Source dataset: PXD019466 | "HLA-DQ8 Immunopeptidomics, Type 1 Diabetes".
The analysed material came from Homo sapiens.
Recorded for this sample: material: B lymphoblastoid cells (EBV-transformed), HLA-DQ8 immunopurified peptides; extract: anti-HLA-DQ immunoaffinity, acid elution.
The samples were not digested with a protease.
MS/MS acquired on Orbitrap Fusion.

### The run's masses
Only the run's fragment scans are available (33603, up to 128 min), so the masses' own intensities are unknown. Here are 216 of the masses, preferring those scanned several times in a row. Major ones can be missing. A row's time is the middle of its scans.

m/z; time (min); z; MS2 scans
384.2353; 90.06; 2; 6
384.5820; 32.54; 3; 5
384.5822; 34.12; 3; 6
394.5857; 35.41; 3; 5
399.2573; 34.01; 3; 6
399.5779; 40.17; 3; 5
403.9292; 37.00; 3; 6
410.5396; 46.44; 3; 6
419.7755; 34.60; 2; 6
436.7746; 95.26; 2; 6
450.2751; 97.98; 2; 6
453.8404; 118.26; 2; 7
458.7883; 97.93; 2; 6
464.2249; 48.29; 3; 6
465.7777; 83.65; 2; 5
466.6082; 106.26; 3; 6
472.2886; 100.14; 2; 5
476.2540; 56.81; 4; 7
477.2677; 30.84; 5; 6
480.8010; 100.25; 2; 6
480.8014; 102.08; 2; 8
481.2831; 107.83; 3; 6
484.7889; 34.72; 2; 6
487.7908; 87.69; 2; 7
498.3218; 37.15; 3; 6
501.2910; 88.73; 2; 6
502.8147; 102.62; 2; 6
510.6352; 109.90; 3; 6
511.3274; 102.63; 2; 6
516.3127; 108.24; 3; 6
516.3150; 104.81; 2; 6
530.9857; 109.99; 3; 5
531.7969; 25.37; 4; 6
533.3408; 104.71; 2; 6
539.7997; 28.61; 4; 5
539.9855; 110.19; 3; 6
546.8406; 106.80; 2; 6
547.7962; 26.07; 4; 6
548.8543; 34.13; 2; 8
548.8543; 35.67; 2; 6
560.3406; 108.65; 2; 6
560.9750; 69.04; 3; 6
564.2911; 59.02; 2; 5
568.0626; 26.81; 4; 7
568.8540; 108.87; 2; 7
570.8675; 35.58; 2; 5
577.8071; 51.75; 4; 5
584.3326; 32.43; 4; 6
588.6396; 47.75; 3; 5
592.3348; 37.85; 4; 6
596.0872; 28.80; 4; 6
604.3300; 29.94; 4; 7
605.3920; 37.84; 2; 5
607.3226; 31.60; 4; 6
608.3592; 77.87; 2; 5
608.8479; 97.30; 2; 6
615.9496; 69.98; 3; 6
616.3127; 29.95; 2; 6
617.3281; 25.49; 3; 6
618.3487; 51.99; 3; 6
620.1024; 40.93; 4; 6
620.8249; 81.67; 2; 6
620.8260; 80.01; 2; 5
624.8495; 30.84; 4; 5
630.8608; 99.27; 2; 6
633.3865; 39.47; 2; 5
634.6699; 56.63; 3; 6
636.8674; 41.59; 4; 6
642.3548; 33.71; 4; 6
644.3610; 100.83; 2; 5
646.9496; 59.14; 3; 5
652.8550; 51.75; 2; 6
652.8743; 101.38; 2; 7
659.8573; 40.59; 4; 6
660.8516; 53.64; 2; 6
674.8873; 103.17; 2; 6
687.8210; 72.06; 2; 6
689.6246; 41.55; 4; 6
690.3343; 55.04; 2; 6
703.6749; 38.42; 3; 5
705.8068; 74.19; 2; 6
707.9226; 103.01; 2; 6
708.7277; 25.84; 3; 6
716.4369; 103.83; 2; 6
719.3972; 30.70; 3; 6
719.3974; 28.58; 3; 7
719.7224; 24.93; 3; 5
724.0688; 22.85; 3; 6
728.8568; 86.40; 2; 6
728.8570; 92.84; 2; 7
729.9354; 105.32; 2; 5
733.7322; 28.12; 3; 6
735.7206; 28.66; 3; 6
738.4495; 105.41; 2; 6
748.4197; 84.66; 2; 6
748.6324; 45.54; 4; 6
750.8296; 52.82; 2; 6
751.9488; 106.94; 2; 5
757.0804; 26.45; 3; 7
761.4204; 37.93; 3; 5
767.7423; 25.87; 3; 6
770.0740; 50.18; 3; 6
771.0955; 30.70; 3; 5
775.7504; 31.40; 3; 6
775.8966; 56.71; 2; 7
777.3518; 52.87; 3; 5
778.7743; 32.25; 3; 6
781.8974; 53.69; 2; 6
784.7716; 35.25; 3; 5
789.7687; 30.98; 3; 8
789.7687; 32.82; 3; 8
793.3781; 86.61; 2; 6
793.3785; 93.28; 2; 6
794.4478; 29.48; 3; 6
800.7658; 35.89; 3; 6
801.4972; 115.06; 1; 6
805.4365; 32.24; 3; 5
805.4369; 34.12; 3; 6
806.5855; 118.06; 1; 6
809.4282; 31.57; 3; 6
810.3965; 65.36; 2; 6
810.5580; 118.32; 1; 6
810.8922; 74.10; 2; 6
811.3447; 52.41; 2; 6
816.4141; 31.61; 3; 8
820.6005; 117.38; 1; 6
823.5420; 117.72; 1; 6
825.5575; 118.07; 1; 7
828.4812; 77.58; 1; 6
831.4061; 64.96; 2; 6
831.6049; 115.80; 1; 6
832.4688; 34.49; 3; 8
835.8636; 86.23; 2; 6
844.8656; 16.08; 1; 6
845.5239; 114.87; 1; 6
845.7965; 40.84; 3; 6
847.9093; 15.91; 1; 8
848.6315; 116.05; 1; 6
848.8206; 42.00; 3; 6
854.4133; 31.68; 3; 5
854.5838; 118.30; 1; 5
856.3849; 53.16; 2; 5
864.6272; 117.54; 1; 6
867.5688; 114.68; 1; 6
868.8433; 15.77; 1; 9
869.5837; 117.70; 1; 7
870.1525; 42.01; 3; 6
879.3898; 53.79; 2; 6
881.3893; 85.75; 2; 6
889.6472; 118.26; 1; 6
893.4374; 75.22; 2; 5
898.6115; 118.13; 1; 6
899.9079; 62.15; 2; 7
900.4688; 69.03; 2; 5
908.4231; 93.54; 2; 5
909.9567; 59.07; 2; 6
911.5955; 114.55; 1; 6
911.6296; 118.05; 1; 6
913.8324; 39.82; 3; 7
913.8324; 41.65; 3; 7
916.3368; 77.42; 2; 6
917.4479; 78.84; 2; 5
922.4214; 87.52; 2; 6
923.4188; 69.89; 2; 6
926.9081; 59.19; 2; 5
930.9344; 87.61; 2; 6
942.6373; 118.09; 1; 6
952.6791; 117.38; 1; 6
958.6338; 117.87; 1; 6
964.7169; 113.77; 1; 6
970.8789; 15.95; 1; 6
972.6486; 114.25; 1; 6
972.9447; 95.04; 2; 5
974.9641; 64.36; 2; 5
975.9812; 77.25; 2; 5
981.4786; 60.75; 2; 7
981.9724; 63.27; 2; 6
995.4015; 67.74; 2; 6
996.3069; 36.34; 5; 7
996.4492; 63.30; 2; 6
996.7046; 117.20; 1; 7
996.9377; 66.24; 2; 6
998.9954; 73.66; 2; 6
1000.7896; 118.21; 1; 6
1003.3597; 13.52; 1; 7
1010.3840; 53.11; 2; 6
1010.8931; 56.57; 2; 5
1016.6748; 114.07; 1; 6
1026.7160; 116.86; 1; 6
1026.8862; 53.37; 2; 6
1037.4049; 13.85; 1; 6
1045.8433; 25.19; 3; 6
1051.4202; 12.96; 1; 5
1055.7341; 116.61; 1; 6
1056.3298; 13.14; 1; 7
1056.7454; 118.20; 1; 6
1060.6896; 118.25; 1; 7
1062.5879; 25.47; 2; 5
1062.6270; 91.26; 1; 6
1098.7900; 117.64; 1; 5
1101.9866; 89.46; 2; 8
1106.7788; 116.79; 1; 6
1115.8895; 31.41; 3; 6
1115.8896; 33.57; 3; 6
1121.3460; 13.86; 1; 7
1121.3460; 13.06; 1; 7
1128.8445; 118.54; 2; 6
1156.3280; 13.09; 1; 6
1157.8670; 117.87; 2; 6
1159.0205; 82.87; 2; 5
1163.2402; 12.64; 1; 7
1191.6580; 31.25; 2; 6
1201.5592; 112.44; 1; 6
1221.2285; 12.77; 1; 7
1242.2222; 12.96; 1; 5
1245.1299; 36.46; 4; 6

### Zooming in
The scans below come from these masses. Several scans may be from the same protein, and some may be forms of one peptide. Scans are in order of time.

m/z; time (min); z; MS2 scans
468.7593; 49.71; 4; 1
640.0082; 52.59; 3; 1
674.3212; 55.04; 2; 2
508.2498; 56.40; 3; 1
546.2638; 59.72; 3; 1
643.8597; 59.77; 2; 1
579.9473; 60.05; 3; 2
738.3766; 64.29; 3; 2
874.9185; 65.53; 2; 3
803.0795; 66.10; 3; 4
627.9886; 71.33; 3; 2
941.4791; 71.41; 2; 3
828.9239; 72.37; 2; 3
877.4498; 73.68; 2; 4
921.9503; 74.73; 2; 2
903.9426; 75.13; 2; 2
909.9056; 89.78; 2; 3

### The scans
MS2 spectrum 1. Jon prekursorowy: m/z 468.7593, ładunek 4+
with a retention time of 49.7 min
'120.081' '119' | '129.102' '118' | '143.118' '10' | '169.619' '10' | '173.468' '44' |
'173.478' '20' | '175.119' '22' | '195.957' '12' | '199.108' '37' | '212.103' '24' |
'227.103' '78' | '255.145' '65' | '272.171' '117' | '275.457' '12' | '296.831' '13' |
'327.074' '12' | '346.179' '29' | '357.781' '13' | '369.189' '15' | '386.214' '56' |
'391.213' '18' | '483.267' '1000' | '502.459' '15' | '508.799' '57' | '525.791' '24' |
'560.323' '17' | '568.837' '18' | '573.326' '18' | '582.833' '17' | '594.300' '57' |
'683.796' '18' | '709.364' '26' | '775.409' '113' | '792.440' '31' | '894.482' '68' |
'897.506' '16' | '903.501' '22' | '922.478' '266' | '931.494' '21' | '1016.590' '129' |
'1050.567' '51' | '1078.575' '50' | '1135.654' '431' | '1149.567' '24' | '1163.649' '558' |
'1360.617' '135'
Interpreted peaks: y1 175.119, y2 272.171, y3 386.214, y4 483.267, y6 709.364, b9 1016.590, b9++ 508.799, b10 1163.649, y2-NH3 255.145, y3-NH3 369.189, y5-H2O 594.300, y6-H2O++ 346.179, b10-H2O++ 573.326, a10 1135.654, int(PE-CO) 199.108, int(PN) 212.103, int(PE) 227.103, imm(F) 120.081
Proposed peptide: LKFEIRATGFPEPNPR - high
Protein: Integrin alpha-4 (ITGA4, P13612)

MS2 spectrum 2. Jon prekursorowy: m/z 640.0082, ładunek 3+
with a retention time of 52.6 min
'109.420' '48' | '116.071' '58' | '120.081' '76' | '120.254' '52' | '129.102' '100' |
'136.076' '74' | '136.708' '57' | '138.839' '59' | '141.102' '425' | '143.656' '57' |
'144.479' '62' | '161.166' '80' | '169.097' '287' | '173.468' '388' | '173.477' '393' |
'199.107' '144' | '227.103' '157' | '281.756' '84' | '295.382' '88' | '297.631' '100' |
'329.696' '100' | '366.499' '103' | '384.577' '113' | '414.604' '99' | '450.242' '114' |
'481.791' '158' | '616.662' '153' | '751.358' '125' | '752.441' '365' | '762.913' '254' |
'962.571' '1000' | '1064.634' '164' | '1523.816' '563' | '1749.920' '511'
Interpreted peaks: y6 752.441, y8 962.571, y8++ 481.791, y13 1523.816, y15 1749.920, b2 169.097, a2 141.102, int(TP) 199.107, int(PE) 227.103, imm(Y) 136.076
Proposed peptide: APPEPEYATPIVERHVL - high
Protein: Discoidin, CUB and LCCL domain-containing protein 1 (DCBLD1, Q8N8Z6)

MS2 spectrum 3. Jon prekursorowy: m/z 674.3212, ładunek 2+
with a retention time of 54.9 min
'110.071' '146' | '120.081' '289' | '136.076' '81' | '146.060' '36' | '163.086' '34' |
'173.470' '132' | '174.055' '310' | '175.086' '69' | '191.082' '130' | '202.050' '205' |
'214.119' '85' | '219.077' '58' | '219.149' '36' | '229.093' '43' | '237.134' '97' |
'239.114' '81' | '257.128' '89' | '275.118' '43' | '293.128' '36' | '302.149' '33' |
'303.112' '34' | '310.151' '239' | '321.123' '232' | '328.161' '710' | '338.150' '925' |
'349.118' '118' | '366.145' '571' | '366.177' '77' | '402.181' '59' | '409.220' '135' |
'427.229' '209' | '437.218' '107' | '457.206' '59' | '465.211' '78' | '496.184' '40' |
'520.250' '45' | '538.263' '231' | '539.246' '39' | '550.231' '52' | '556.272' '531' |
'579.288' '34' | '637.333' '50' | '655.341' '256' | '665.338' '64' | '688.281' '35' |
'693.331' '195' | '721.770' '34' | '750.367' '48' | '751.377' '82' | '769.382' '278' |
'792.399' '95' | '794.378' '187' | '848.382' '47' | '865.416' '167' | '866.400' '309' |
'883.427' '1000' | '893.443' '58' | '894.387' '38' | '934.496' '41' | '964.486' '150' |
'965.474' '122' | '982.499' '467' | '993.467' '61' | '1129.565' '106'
Interpreted peaks: none made
Proposed peptide: not identified

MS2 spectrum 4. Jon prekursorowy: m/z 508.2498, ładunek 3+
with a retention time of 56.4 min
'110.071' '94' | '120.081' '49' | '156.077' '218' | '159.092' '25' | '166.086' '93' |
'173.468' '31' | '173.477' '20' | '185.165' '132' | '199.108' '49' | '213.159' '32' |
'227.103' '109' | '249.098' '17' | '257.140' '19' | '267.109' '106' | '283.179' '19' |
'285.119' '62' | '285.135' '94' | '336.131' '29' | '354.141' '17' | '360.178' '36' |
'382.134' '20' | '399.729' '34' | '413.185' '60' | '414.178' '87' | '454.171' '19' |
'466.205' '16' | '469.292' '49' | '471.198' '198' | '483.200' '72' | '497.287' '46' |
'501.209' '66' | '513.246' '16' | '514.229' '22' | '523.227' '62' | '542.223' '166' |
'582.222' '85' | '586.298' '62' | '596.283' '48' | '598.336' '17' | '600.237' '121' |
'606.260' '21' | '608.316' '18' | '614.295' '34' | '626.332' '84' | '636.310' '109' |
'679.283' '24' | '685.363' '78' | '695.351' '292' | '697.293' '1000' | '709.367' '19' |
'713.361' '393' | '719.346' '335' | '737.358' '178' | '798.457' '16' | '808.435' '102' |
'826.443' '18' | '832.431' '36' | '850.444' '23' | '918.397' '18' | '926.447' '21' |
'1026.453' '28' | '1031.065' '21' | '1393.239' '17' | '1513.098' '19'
Interpreted peaks: y1 156.077, y2 285.119, y3 471.198, y4 600.237, y5 697.293, y8 1026.453, b2 213.159, b4 497.287, b5 626.332, b6 713.361, b7 826.443, y2-H2O 267.109, y5-H2O 679.283, b5-H2O 608.316, b6-H2O 695.351, b7-H2O 808.435, a2 185.165, a4 469.292, a5 598.336, a6 685.363, int(PE-CO) 199.108, int(PE) 227.103, int(FH-CO) 257.140, int(FH) 285.135, int(HES-H2O) 336.131, int(HES) 354.141, int(PEW) 413.185, int(FHE) 414.178, int(FHES) 501.209, int(VFHE) 513.246, int(PEWE) 542.223, imm(H) 110.071, imm(F) 120.081, imm(W) 159.092
Proposed peptide: LVFHESIPEWEH - very high
Protein: Lysosomal acid lipase/cholesteryl ester hydrolase (LIPA, P38571)

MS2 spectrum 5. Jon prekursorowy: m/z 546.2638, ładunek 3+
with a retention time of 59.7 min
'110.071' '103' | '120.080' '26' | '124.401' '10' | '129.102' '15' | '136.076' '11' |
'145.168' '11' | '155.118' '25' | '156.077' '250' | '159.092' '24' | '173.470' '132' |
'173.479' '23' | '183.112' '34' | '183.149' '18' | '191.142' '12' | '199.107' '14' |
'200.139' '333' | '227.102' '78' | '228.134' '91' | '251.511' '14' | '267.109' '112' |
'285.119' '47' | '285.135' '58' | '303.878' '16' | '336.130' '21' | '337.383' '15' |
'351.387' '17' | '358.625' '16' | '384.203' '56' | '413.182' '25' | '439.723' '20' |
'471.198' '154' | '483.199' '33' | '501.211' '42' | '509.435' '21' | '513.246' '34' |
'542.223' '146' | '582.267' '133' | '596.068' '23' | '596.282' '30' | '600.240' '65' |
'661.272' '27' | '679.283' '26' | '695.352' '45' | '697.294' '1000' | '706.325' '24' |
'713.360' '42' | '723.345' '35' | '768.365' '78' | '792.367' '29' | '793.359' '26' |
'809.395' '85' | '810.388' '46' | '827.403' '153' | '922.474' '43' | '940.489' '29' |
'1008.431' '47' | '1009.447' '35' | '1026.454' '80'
Compared with scan 4, the neutral mass is about 114.04 Da heavier. The peaks in common include that scan's y1, y2, y3, y4, y5 and y8. Shifted by that mass: scan 4's b6 to 827.403 (b7 here), b7 to 940.489 (b8 here).
Interpreted peaks: y1 156.077, y2 285.119, y3 471.198, y4 600.240, y5 697.294, y8 1026.454, b2 228.134, b7 827.403, b8 940.489, y2-H2O 267.109, y5-H2O 679.283, y6-H2O 792.367, y8-H2O 1008.431, b6-NH3 723.345, b7-H2O 809.395, b8-H2O 922.474, a2 200.139, int(PE-CO) 199.107, int(PE) 227.102, int(FH) 285.135, int(VFH) 384.203, int(PEW) 413.182, int(FHES) 501.211, int(VFHE) 513.246, int(PEWE) 542.223, imm(H) 110.071, imm(F) 120.080, imm(W) 159.092
Proposed peptide: NLVFHESIPEWEH - very high
Protein: Lysosomal acid lipase/cholesteryl ester hydrolase (LIPA, P38571)

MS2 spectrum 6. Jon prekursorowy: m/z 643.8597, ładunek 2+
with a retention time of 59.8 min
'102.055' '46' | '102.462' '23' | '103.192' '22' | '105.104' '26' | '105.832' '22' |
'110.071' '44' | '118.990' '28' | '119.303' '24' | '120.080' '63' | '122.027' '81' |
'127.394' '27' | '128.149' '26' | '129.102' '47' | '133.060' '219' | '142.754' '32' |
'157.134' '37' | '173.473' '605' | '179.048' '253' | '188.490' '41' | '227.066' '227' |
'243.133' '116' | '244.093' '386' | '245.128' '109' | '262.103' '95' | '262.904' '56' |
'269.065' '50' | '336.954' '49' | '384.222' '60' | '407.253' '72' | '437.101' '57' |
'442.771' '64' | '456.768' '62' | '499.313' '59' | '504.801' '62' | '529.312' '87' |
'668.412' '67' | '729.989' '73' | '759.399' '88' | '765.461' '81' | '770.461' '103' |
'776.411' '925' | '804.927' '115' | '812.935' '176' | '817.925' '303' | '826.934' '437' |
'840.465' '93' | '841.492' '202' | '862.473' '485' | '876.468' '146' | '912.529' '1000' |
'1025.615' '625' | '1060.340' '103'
Interpreted peaks: y1 133.060, y2 262.103, b2 245.128, b5 529.312, b8 770.461, b9 841.492, b10 912.529, b10++ 456.768, b11 1025.615, y2-H2O 244.093, b11-NH3++ 504.801, imm(E) 102.055, imm(F) 120.080
Proposed peptide: FPVGKGLAAALEN - very high
Protein: Glutathione hydrolase 1 proenzyme (GGT1, P19440)

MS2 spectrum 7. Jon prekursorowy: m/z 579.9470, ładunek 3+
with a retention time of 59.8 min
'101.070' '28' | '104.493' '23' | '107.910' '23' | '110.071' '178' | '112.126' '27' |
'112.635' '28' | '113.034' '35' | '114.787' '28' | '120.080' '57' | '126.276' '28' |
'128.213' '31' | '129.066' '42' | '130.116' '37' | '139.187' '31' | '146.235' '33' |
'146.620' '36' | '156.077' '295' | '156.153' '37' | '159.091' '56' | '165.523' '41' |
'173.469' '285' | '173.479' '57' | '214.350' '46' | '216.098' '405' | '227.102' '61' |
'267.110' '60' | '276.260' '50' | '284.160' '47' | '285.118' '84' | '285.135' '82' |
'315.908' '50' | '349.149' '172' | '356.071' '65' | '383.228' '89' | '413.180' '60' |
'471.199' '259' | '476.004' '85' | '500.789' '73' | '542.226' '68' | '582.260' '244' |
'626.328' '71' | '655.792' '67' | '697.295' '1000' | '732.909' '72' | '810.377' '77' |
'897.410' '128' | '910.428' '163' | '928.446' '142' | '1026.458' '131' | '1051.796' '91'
Against scan 5, this peptide measures about 101.05 Da heavier. The peaks in common include scan 5's y1, y2, y3, y5 and y8. Moved by the same mass: scan 5's b7 to 928.446 (b8 here).
Interpreted peaks: y1 156.077, y2 285.118, y3 471.199, y5 697.295, y5++ 349.149, y6 810.377, y7 897.410, y8 1026.458, y9++ 582.260, y10++ 655.792, b2 216.098, b8 928.446, y2-H2O 267.110, int(PE) 227.102, int(FH) 285.135, int(PEW) 413.180, int(PEWE) 542.226, imm(H) 110.071, imm(F) 120.080, imm(W) 159.091
Proposed peptide: TNLVFHESIPEWEH - very high
Protein: Lysosomal acid lipase/cholesteryl ester hydrolase (LIPA, P38571)

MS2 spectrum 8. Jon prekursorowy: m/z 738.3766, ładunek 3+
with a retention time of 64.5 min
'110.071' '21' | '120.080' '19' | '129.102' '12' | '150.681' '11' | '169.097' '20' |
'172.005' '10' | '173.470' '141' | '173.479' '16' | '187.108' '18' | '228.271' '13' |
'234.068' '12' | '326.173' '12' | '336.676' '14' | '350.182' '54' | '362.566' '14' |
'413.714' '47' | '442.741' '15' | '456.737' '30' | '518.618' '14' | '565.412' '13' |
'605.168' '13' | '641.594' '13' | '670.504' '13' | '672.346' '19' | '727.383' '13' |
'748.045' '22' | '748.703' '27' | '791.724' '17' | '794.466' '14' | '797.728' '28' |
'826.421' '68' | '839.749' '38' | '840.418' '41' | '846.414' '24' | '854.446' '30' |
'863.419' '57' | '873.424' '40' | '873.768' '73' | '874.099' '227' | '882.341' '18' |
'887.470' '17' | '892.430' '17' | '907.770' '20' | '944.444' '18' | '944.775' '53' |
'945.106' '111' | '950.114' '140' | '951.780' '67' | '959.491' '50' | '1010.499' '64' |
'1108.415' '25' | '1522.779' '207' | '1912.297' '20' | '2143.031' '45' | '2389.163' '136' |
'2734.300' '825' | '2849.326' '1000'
Interpreted peaks: y3 350.182, y6 672.346, y6++ 336.676, y8 826.421, y8++ 413.714, y10 1010.499, b3 326.173, b9 846.414, b10 959.491, imm(H) 110.071, imm(F) 120.080
Proposed peptide: DPLPAHSGALPFPSPGPPQPPH - high
Protein: Tyrosine-protein phosphatase non-receptor type 23 (PTPN23, Q9H3S7)

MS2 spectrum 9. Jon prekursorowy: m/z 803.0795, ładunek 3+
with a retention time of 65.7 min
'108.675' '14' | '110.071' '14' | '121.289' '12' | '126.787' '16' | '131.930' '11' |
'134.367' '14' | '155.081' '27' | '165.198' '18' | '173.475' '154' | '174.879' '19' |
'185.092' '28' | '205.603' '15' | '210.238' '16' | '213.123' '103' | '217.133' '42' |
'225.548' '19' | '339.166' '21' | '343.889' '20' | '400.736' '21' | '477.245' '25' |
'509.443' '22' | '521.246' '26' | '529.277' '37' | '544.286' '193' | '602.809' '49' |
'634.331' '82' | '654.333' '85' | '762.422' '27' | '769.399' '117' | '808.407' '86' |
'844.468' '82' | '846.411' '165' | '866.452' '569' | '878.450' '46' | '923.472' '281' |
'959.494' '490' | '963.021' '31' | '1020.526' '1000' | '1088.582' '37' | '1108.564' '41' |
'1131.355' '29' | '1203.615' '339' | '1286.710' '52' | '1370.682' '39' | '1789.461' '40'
Compared with scan 8, the neutral mass is about 194.11 Da heavier. The peaks in common include that scan's b9 and b10. Moved by the same mass: that scan's y3 to 544.286 (y5 here), y6 to 866.452 (y8 here), y8 to 1020.526 (y10 here).
Interpreted peaks: y2 213.123, y5 544.286, y7 769.399, y8 866.452, y9 923.472, y10 1020.526, y12++ 602.809, b9 846.411, b10 959.494, b12 1203.615, a2 185.092, int(PG) 155.081, int(PSPG) 339.166, int(PGPPQ) 477.245, int(PAHSGA) 521.246, int(PPQPPH) 654.333, imm(H) 110.071
Proposed peptide: DPLPAHSGALPFPSPGPPQPPHPP - high
Protein: Tyrosine-protein phosphatase non-receptor type 23 (PTPN23, Q9H3S7)

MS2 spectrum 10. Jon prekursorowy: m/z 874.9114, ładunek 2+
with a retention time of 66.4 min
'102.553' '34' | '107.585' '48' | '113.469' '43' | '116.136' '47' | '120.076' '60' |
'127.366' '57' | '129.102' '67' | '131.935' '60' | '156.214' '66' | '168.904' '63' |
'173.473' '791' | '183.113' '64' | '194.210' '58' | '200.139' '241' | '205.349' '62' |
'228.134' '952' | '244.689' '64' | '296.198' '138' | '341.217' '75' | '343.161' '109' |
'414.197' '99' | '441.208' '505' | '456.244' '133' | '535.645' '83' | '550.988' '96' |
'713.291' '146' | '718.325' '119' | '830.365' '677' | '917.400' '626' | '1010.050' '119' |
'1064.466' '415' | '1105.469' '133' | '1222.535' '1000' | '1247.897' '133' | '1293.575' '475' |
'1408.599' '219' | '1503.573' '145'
Interpreted peaks: y4 441.208, y7 830.365, y8 917.400, y9 1064.466, y11 1222.535, y12 1293.575, y13 1408.599, b2 228.134, b3 341.217, b4 456.244, a2 200.139, int(NID) 343.161, int(NIDA) 414.197, int(PYEHGE) 713.291
Proposed peptide: INIDAGTFSPYEHGEV - very high
Protein: CTP synthase 1 (CTPS1, P17812) (or a close relative)

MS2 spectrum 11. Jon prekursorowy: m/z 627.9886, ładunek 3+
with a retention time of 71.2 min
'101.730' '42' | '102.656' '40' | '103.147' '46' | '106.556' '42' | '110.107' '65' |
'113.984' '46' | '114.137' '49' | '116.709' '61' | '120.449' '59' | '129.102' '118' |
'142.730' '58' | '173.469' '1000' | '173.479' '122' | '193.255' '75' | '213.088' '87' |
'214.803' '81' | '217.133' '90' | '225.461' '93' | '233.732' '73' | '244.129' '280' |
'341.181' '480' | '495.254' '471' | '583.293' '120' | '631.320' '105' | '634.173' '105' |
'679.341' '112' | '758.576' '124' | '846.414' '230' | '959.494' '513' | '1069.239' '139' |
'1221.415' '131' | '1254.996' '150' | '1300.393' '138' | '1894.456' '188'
Against scan 8, the neutral mass is about 331.16 Da lighter. Shared peaks include that scan's b9 and b10. Shifted by that mass: that scan's y6 to 341.181 (y3 here), y8 to 495.254 (y5 here), y10 to 679.341 (y7 here).
Interpreted peaks: y2 244.129, y3 341.181, y5 495.254, y7 679.341, b2 213.088, b6 631.320, b9 846.414, b10 959.494
Proposed peptide: DPLPAHSGALPFPSPGPPQ - high
Protein: Tyrosine-protein phosphatase non-receptor type 23 (PTPN23, Q9H3S7)

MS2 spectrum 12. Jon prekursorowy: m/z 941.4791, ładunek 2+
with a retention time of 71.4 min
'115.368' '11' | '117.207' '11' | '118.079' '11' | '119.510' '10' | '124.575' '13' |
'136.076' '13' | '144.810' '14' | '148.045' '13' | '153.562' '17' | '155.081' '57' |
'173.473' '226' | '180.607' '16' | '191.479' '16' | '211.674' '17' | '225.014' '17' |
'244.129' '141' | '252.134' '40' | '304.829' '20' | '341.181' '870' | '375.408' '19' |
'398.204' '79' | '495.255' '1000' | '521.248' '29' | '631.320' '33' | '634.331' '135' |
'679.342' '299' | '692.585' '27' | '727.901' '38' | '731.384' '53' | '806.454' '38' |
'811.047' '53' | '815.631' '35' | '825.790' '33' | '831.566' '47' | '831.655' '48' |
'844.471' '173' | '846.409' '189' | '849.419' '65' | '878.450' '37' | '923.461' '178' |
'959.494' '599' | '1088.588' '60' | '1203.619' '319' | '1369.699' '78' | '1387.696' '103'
Same neutral mass as scan 11, in a different charge state and at about the same time. Shared peaks include that scan's b6, b9, b10, y2, y3, y5 and y7.
Interpreted peaks: y2 244.129, y3 341.181, y4 398.204, y5 495.255, y7 679.342, y9 923.461, b6 631.320, b9 846.409, b10 959.494, b12 1203.619, b14 1387.696, b14-H2O 1369.699, int(PG) 155.081, int(PGP) 252.134, int(PAHSGA) 521.248
Proposed peptide: DPLPAHSGALPFPSPGPPQ - high
Protein: Tyrosine-protein phosphatase non-receptor type 23 (PTPN23, Q9H3S7)

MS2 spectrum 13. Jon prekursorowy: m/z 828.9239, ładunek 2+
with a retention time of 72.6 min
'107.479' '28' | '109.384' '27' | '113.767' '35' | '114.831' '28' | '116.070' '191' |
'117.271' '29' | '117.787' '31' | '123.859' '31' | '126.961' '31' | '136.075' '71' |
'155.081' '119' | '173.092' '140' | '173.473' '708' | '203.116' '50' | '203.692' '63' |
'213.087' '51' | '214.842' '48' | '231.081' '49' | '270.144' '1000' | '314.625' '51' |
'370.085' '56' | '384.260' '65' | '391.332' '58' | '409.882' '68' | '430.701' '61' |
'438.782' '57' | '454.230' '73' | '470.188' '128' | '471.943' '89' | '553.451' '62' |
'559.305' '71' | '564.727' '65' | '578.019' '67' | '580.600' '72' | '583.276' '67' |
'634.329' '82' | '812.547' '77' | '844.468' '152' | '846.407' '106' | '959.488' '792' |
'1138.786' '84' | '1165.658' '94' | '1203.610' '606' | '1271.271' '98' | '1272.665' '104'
Relative to scan 12, the neutral mass is about 225.11 Da lighter. Recurring here: that scan's b9, b10 and b12. Shifted by that mass: scan 12's y3 to 116.070 (y1 here), y4 to 173.092 (y2 here), y5 to 270.144 (y3 here), y7 to 454.230 (y5 here).
Interpreted peaks: y1 116.070, y2 173.092, y3 270.144, y5 454.230, b2 213.087, b9 846.407, b10 959.488, b12 1203.610, y2-H2O 155.081
Proposed peptide: DPLPAHSGALPFPSPGP - high
Protein: Tyrosine-protein phosphatase non-receptor type 23 (PTPN23, Q9H3S7)

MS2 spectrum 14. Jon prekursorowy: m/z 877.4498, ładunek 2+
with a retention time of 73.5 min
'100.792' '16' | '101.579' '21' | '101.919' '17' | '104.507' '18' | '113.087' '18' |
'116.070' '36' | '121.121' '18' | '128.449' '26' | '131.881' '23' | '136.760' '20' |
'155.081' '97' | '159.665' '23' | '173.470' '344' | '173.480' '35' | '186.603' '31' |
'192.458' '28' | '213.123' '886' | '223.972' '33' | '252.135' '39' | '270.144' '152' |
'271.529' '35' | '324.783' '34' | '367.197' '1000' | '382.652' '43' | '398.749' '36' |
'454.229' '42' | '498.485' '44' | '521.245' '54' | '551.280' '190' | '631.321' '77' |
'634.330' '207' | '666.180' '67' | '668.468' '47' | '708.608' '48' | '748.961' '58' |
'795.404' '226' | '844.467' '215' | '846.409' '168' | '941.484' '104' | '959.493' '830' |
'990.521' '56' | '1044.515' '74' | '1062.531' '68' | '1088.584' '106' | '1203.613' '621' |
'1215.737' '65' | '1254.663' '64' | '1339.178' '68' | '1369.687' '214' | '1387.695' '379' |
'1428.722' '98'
Compared with scan 13, the neutral mass is about 97.05 Da heavier. Recurring here: scan 13's b9, b10, b12 and y1. Moved by the same mass: scan 13's y2 to 270.144 (y3 here), y3 to 367.197 (y4 here), y5 to 551.280 (y6 here).
Interpreted peaks: y1 116.070, y2 213.123, y3 270.144, y4 367.197, y5 454.229, y6 551.280, y8 795.404, y15 1428.722, b6 631.321, b9 846.409, b10 959.493, b12 1203.613, b14 1387.695, y3-H2O 252.135, b10-H2O 941.484, b14-H2O 1369.687, int(PG) 155.081, int(PAHSGA) 521.245
Proposed peptide: DPLPAHSGALPFPSPGPP - very high
Protein: Tyrosine-protein phosphatase non-receptor type 23 (PTPN23, Q9H3S7)

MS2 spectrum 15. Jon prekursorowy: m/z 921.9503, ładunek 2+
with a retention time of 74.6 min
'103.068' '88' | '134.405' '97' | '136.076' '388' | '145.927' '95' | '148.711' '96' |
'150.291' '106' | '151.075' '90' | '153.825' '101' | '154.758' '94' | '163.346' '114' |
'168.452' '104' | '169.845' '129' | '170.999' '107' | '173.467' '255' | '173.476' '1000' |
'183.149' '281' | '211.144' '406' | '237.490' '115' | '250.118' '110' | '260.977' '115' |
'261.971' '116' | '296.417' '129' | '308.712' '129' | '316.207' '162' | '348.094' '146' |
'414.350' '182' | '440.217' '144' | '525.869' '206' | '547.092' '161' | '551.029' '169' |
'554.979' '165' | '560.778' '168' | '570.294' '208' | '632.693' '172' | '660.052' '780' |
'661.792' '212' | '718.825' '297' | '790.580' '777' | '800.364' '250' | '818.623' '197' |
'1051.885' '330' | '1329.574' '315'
Interpreted peaks: none made
Proposed peptide: no peptide assigned

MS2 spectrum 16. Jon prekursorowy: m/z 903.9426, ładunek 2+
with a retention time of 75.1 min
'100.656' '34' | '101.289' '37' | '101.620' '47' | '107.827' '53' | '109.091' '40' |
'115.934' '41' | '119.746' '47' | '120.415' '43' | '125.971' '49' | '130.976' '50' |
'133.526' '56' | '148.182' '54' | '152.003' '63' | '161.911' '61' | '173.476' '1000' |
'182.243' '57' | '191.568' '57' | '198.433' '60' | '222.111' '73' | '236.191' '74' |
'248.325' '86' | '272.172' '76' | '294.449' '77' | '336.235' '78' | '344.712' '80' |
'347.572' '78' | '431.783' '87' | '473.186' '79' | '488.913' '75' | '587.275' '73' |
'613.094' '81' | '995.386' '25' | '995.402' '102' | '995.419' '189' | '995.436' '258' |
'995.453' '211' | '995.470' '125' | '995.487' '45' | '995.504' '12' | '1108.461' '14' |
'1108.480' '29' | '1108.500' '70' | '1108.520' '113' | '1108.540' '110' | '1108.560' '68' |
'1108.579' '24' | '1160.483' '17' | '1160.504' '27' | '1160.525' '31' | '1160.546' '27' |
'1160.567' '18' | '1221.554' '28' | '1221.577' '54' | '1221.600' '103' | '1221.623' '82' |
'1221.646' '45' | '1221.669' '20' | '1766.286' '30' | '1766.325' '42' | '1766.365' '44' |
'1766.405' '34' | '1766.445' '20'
Interpreted peaks: y9 995.436, y10 1108.520, y11 1221.600, b4 473.186
Proposed peptide: LDEDIILPSSFERGSE - high
Protein: HERV-H LTR-associating protein 2 (HHLA2, Q9UM44)

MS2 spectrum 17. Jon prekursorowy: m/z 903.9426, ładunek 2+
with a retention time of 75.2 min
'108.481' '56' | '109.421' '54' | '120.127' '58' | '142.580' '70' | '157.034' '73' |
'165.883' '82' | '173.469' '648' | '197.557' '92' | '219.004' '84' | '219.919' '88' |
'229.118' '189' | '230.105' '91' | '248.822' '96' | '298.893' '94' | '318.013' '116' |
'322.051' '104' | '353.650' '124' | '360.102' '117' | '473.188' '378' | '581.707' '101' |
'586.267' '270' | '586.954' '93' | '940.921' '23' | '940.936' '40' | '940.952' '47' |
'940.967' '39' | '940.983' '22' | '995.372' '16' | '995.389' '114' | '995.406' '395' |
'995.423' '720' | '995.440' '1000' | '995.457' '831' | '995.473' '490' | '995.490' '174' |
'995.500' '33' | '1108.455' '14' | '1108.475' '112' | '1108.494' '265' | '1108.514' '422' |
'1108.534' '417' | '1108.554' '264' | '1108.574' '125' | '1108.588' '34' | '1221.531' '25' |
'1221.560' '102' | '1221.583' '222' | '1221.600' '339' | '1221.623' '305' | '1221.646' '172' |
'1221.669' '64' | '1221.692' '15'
Same precursor as scan 16 and at about the same time. Shared peaks include that scan's b4, y9, y10 and y11.
Interpreted peaks: y9 995.440, y10 1108.534, y11 1221.600, b2 229.118, b4 473.188, b5 586.267, int(DED) 360.102
Proposed peptide: LDEDIILPSSFERGSE - high
Protein: HERV-H LTR-associating protein 2 (HHLA2, Q9UM44)

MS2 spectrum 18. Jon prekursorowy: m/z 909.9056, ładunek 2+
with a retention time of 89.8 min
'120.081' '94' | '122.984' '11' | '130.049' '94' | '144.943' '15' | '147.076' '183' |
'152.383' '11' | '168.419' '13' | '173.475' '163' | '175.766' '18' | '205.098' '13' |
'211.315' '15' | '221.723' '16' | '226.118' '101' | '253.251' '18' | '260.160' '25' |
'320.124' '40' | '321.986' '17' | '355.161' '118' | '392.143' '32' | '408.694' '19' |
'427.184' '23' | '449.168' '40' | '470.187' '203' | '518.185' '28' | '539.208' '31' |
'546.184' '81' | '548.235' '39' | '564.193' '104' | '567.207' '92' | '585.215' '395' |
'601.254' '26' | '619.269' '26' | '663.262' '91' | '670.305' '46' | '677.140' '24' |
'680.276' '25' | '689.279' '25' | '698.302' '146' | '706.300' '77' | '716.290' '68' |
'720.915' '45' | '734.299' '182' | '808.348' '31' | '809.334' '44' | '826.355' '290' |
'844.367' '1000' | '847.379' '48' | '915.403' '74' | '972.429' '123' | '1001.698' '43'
Interpreted peaks: y1 147.076, y2 260.160, y7 844.367, y8 915.403, y9 972.429, b3 320.124, b4 449.168, b5 564.193, b6 663.262, b7 734.299, b8 847.379, y1-NH3 130.049, y7-H2O 826.355, b5-H2O 546.184, b7-H2O 716.290, a7 706.300, int(GF) 205.098, int(PQ) 226.118, int(PQE) 355.161, int(FED) 392.143, int(PQED) 470.187, int(PQEDD) 585.215, int(PQEDDL) 698.302, imm(F) 120.081
Proposed peptide: DGFEDVAIGAPQEDDLQ - very high
Protein: Integrin alpha-4 (ITGA4, P13612)

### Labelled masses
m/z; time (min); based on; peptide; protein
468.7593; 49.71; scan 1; LKFEIRATGFPEPNPR; ITGA4
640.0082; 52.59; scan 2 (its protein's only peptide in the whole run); APPEPEYATPIVERHVL; DCBLD1 (rests on one peptide)
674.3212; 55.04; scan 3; unassigned; -
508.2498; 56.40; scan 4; LVFHESIPEWEH; LIPA
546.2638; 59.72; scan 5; NLVFHESIPEWEH; LIPA
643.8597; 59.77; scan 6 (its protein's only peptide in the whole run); FPVGKGLAAALEN; GGT1 (rests on one peptide)
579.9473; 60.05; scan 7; TNLVFHESIPEWEH; LIPA
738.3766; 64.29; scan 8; DPLPAHSGALPFPSPGPPQPPH; PTPN23
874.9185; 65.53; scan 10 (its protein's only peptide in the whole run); INIDAGTFSPYEHGEV; CTPS1 (or a close relative) (rests on one peptide)
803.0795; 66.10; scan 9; DPLPAHSGALPFPSPGPPQPPHPP; PTPN23
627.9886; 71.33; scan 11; DPLPAHSGALPFPSPGPPQ; PTPN23
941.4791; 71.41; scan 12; DPLPAHSGALPFPSPGPPQ; PTPN23
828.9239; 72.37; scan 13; DPLPAHSGALPFPSPGP; PTPN23
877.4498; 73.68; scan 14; DPLPAHSGALPFPSPGPP; PTPN23
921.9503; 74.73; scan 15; unassigned; -
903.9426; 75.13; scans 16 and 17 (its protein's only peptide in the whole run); LDEDIILPSSFERGSE; HHLA2 (rests on one peptide)
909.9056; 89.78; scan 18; DGFEDVAIGAPQEDDLQ; ITGA4

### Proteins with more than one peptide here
- Scans 1 and 18: 2 peptides of Integrin alpha-4 (ITGA4, P13612). These scans cover residues 381-397 and 934-949 of its 1032 residues.
- Scans 4, 5 and 7: 3 peptides of Lysosomal acid lipase/cholesteryl ester hydrolase (LIPA, P38571). These scans cover residues 361-374 of its 399 residues.
- Scans 8, 9, 11, 12, 13 and 14: 5 peptides of Tyrosine-protein phosphatase non-receptor type 23 (PTPN23, Q9H3S7). These scans cover residues 1025-1048 of its 1636 residues.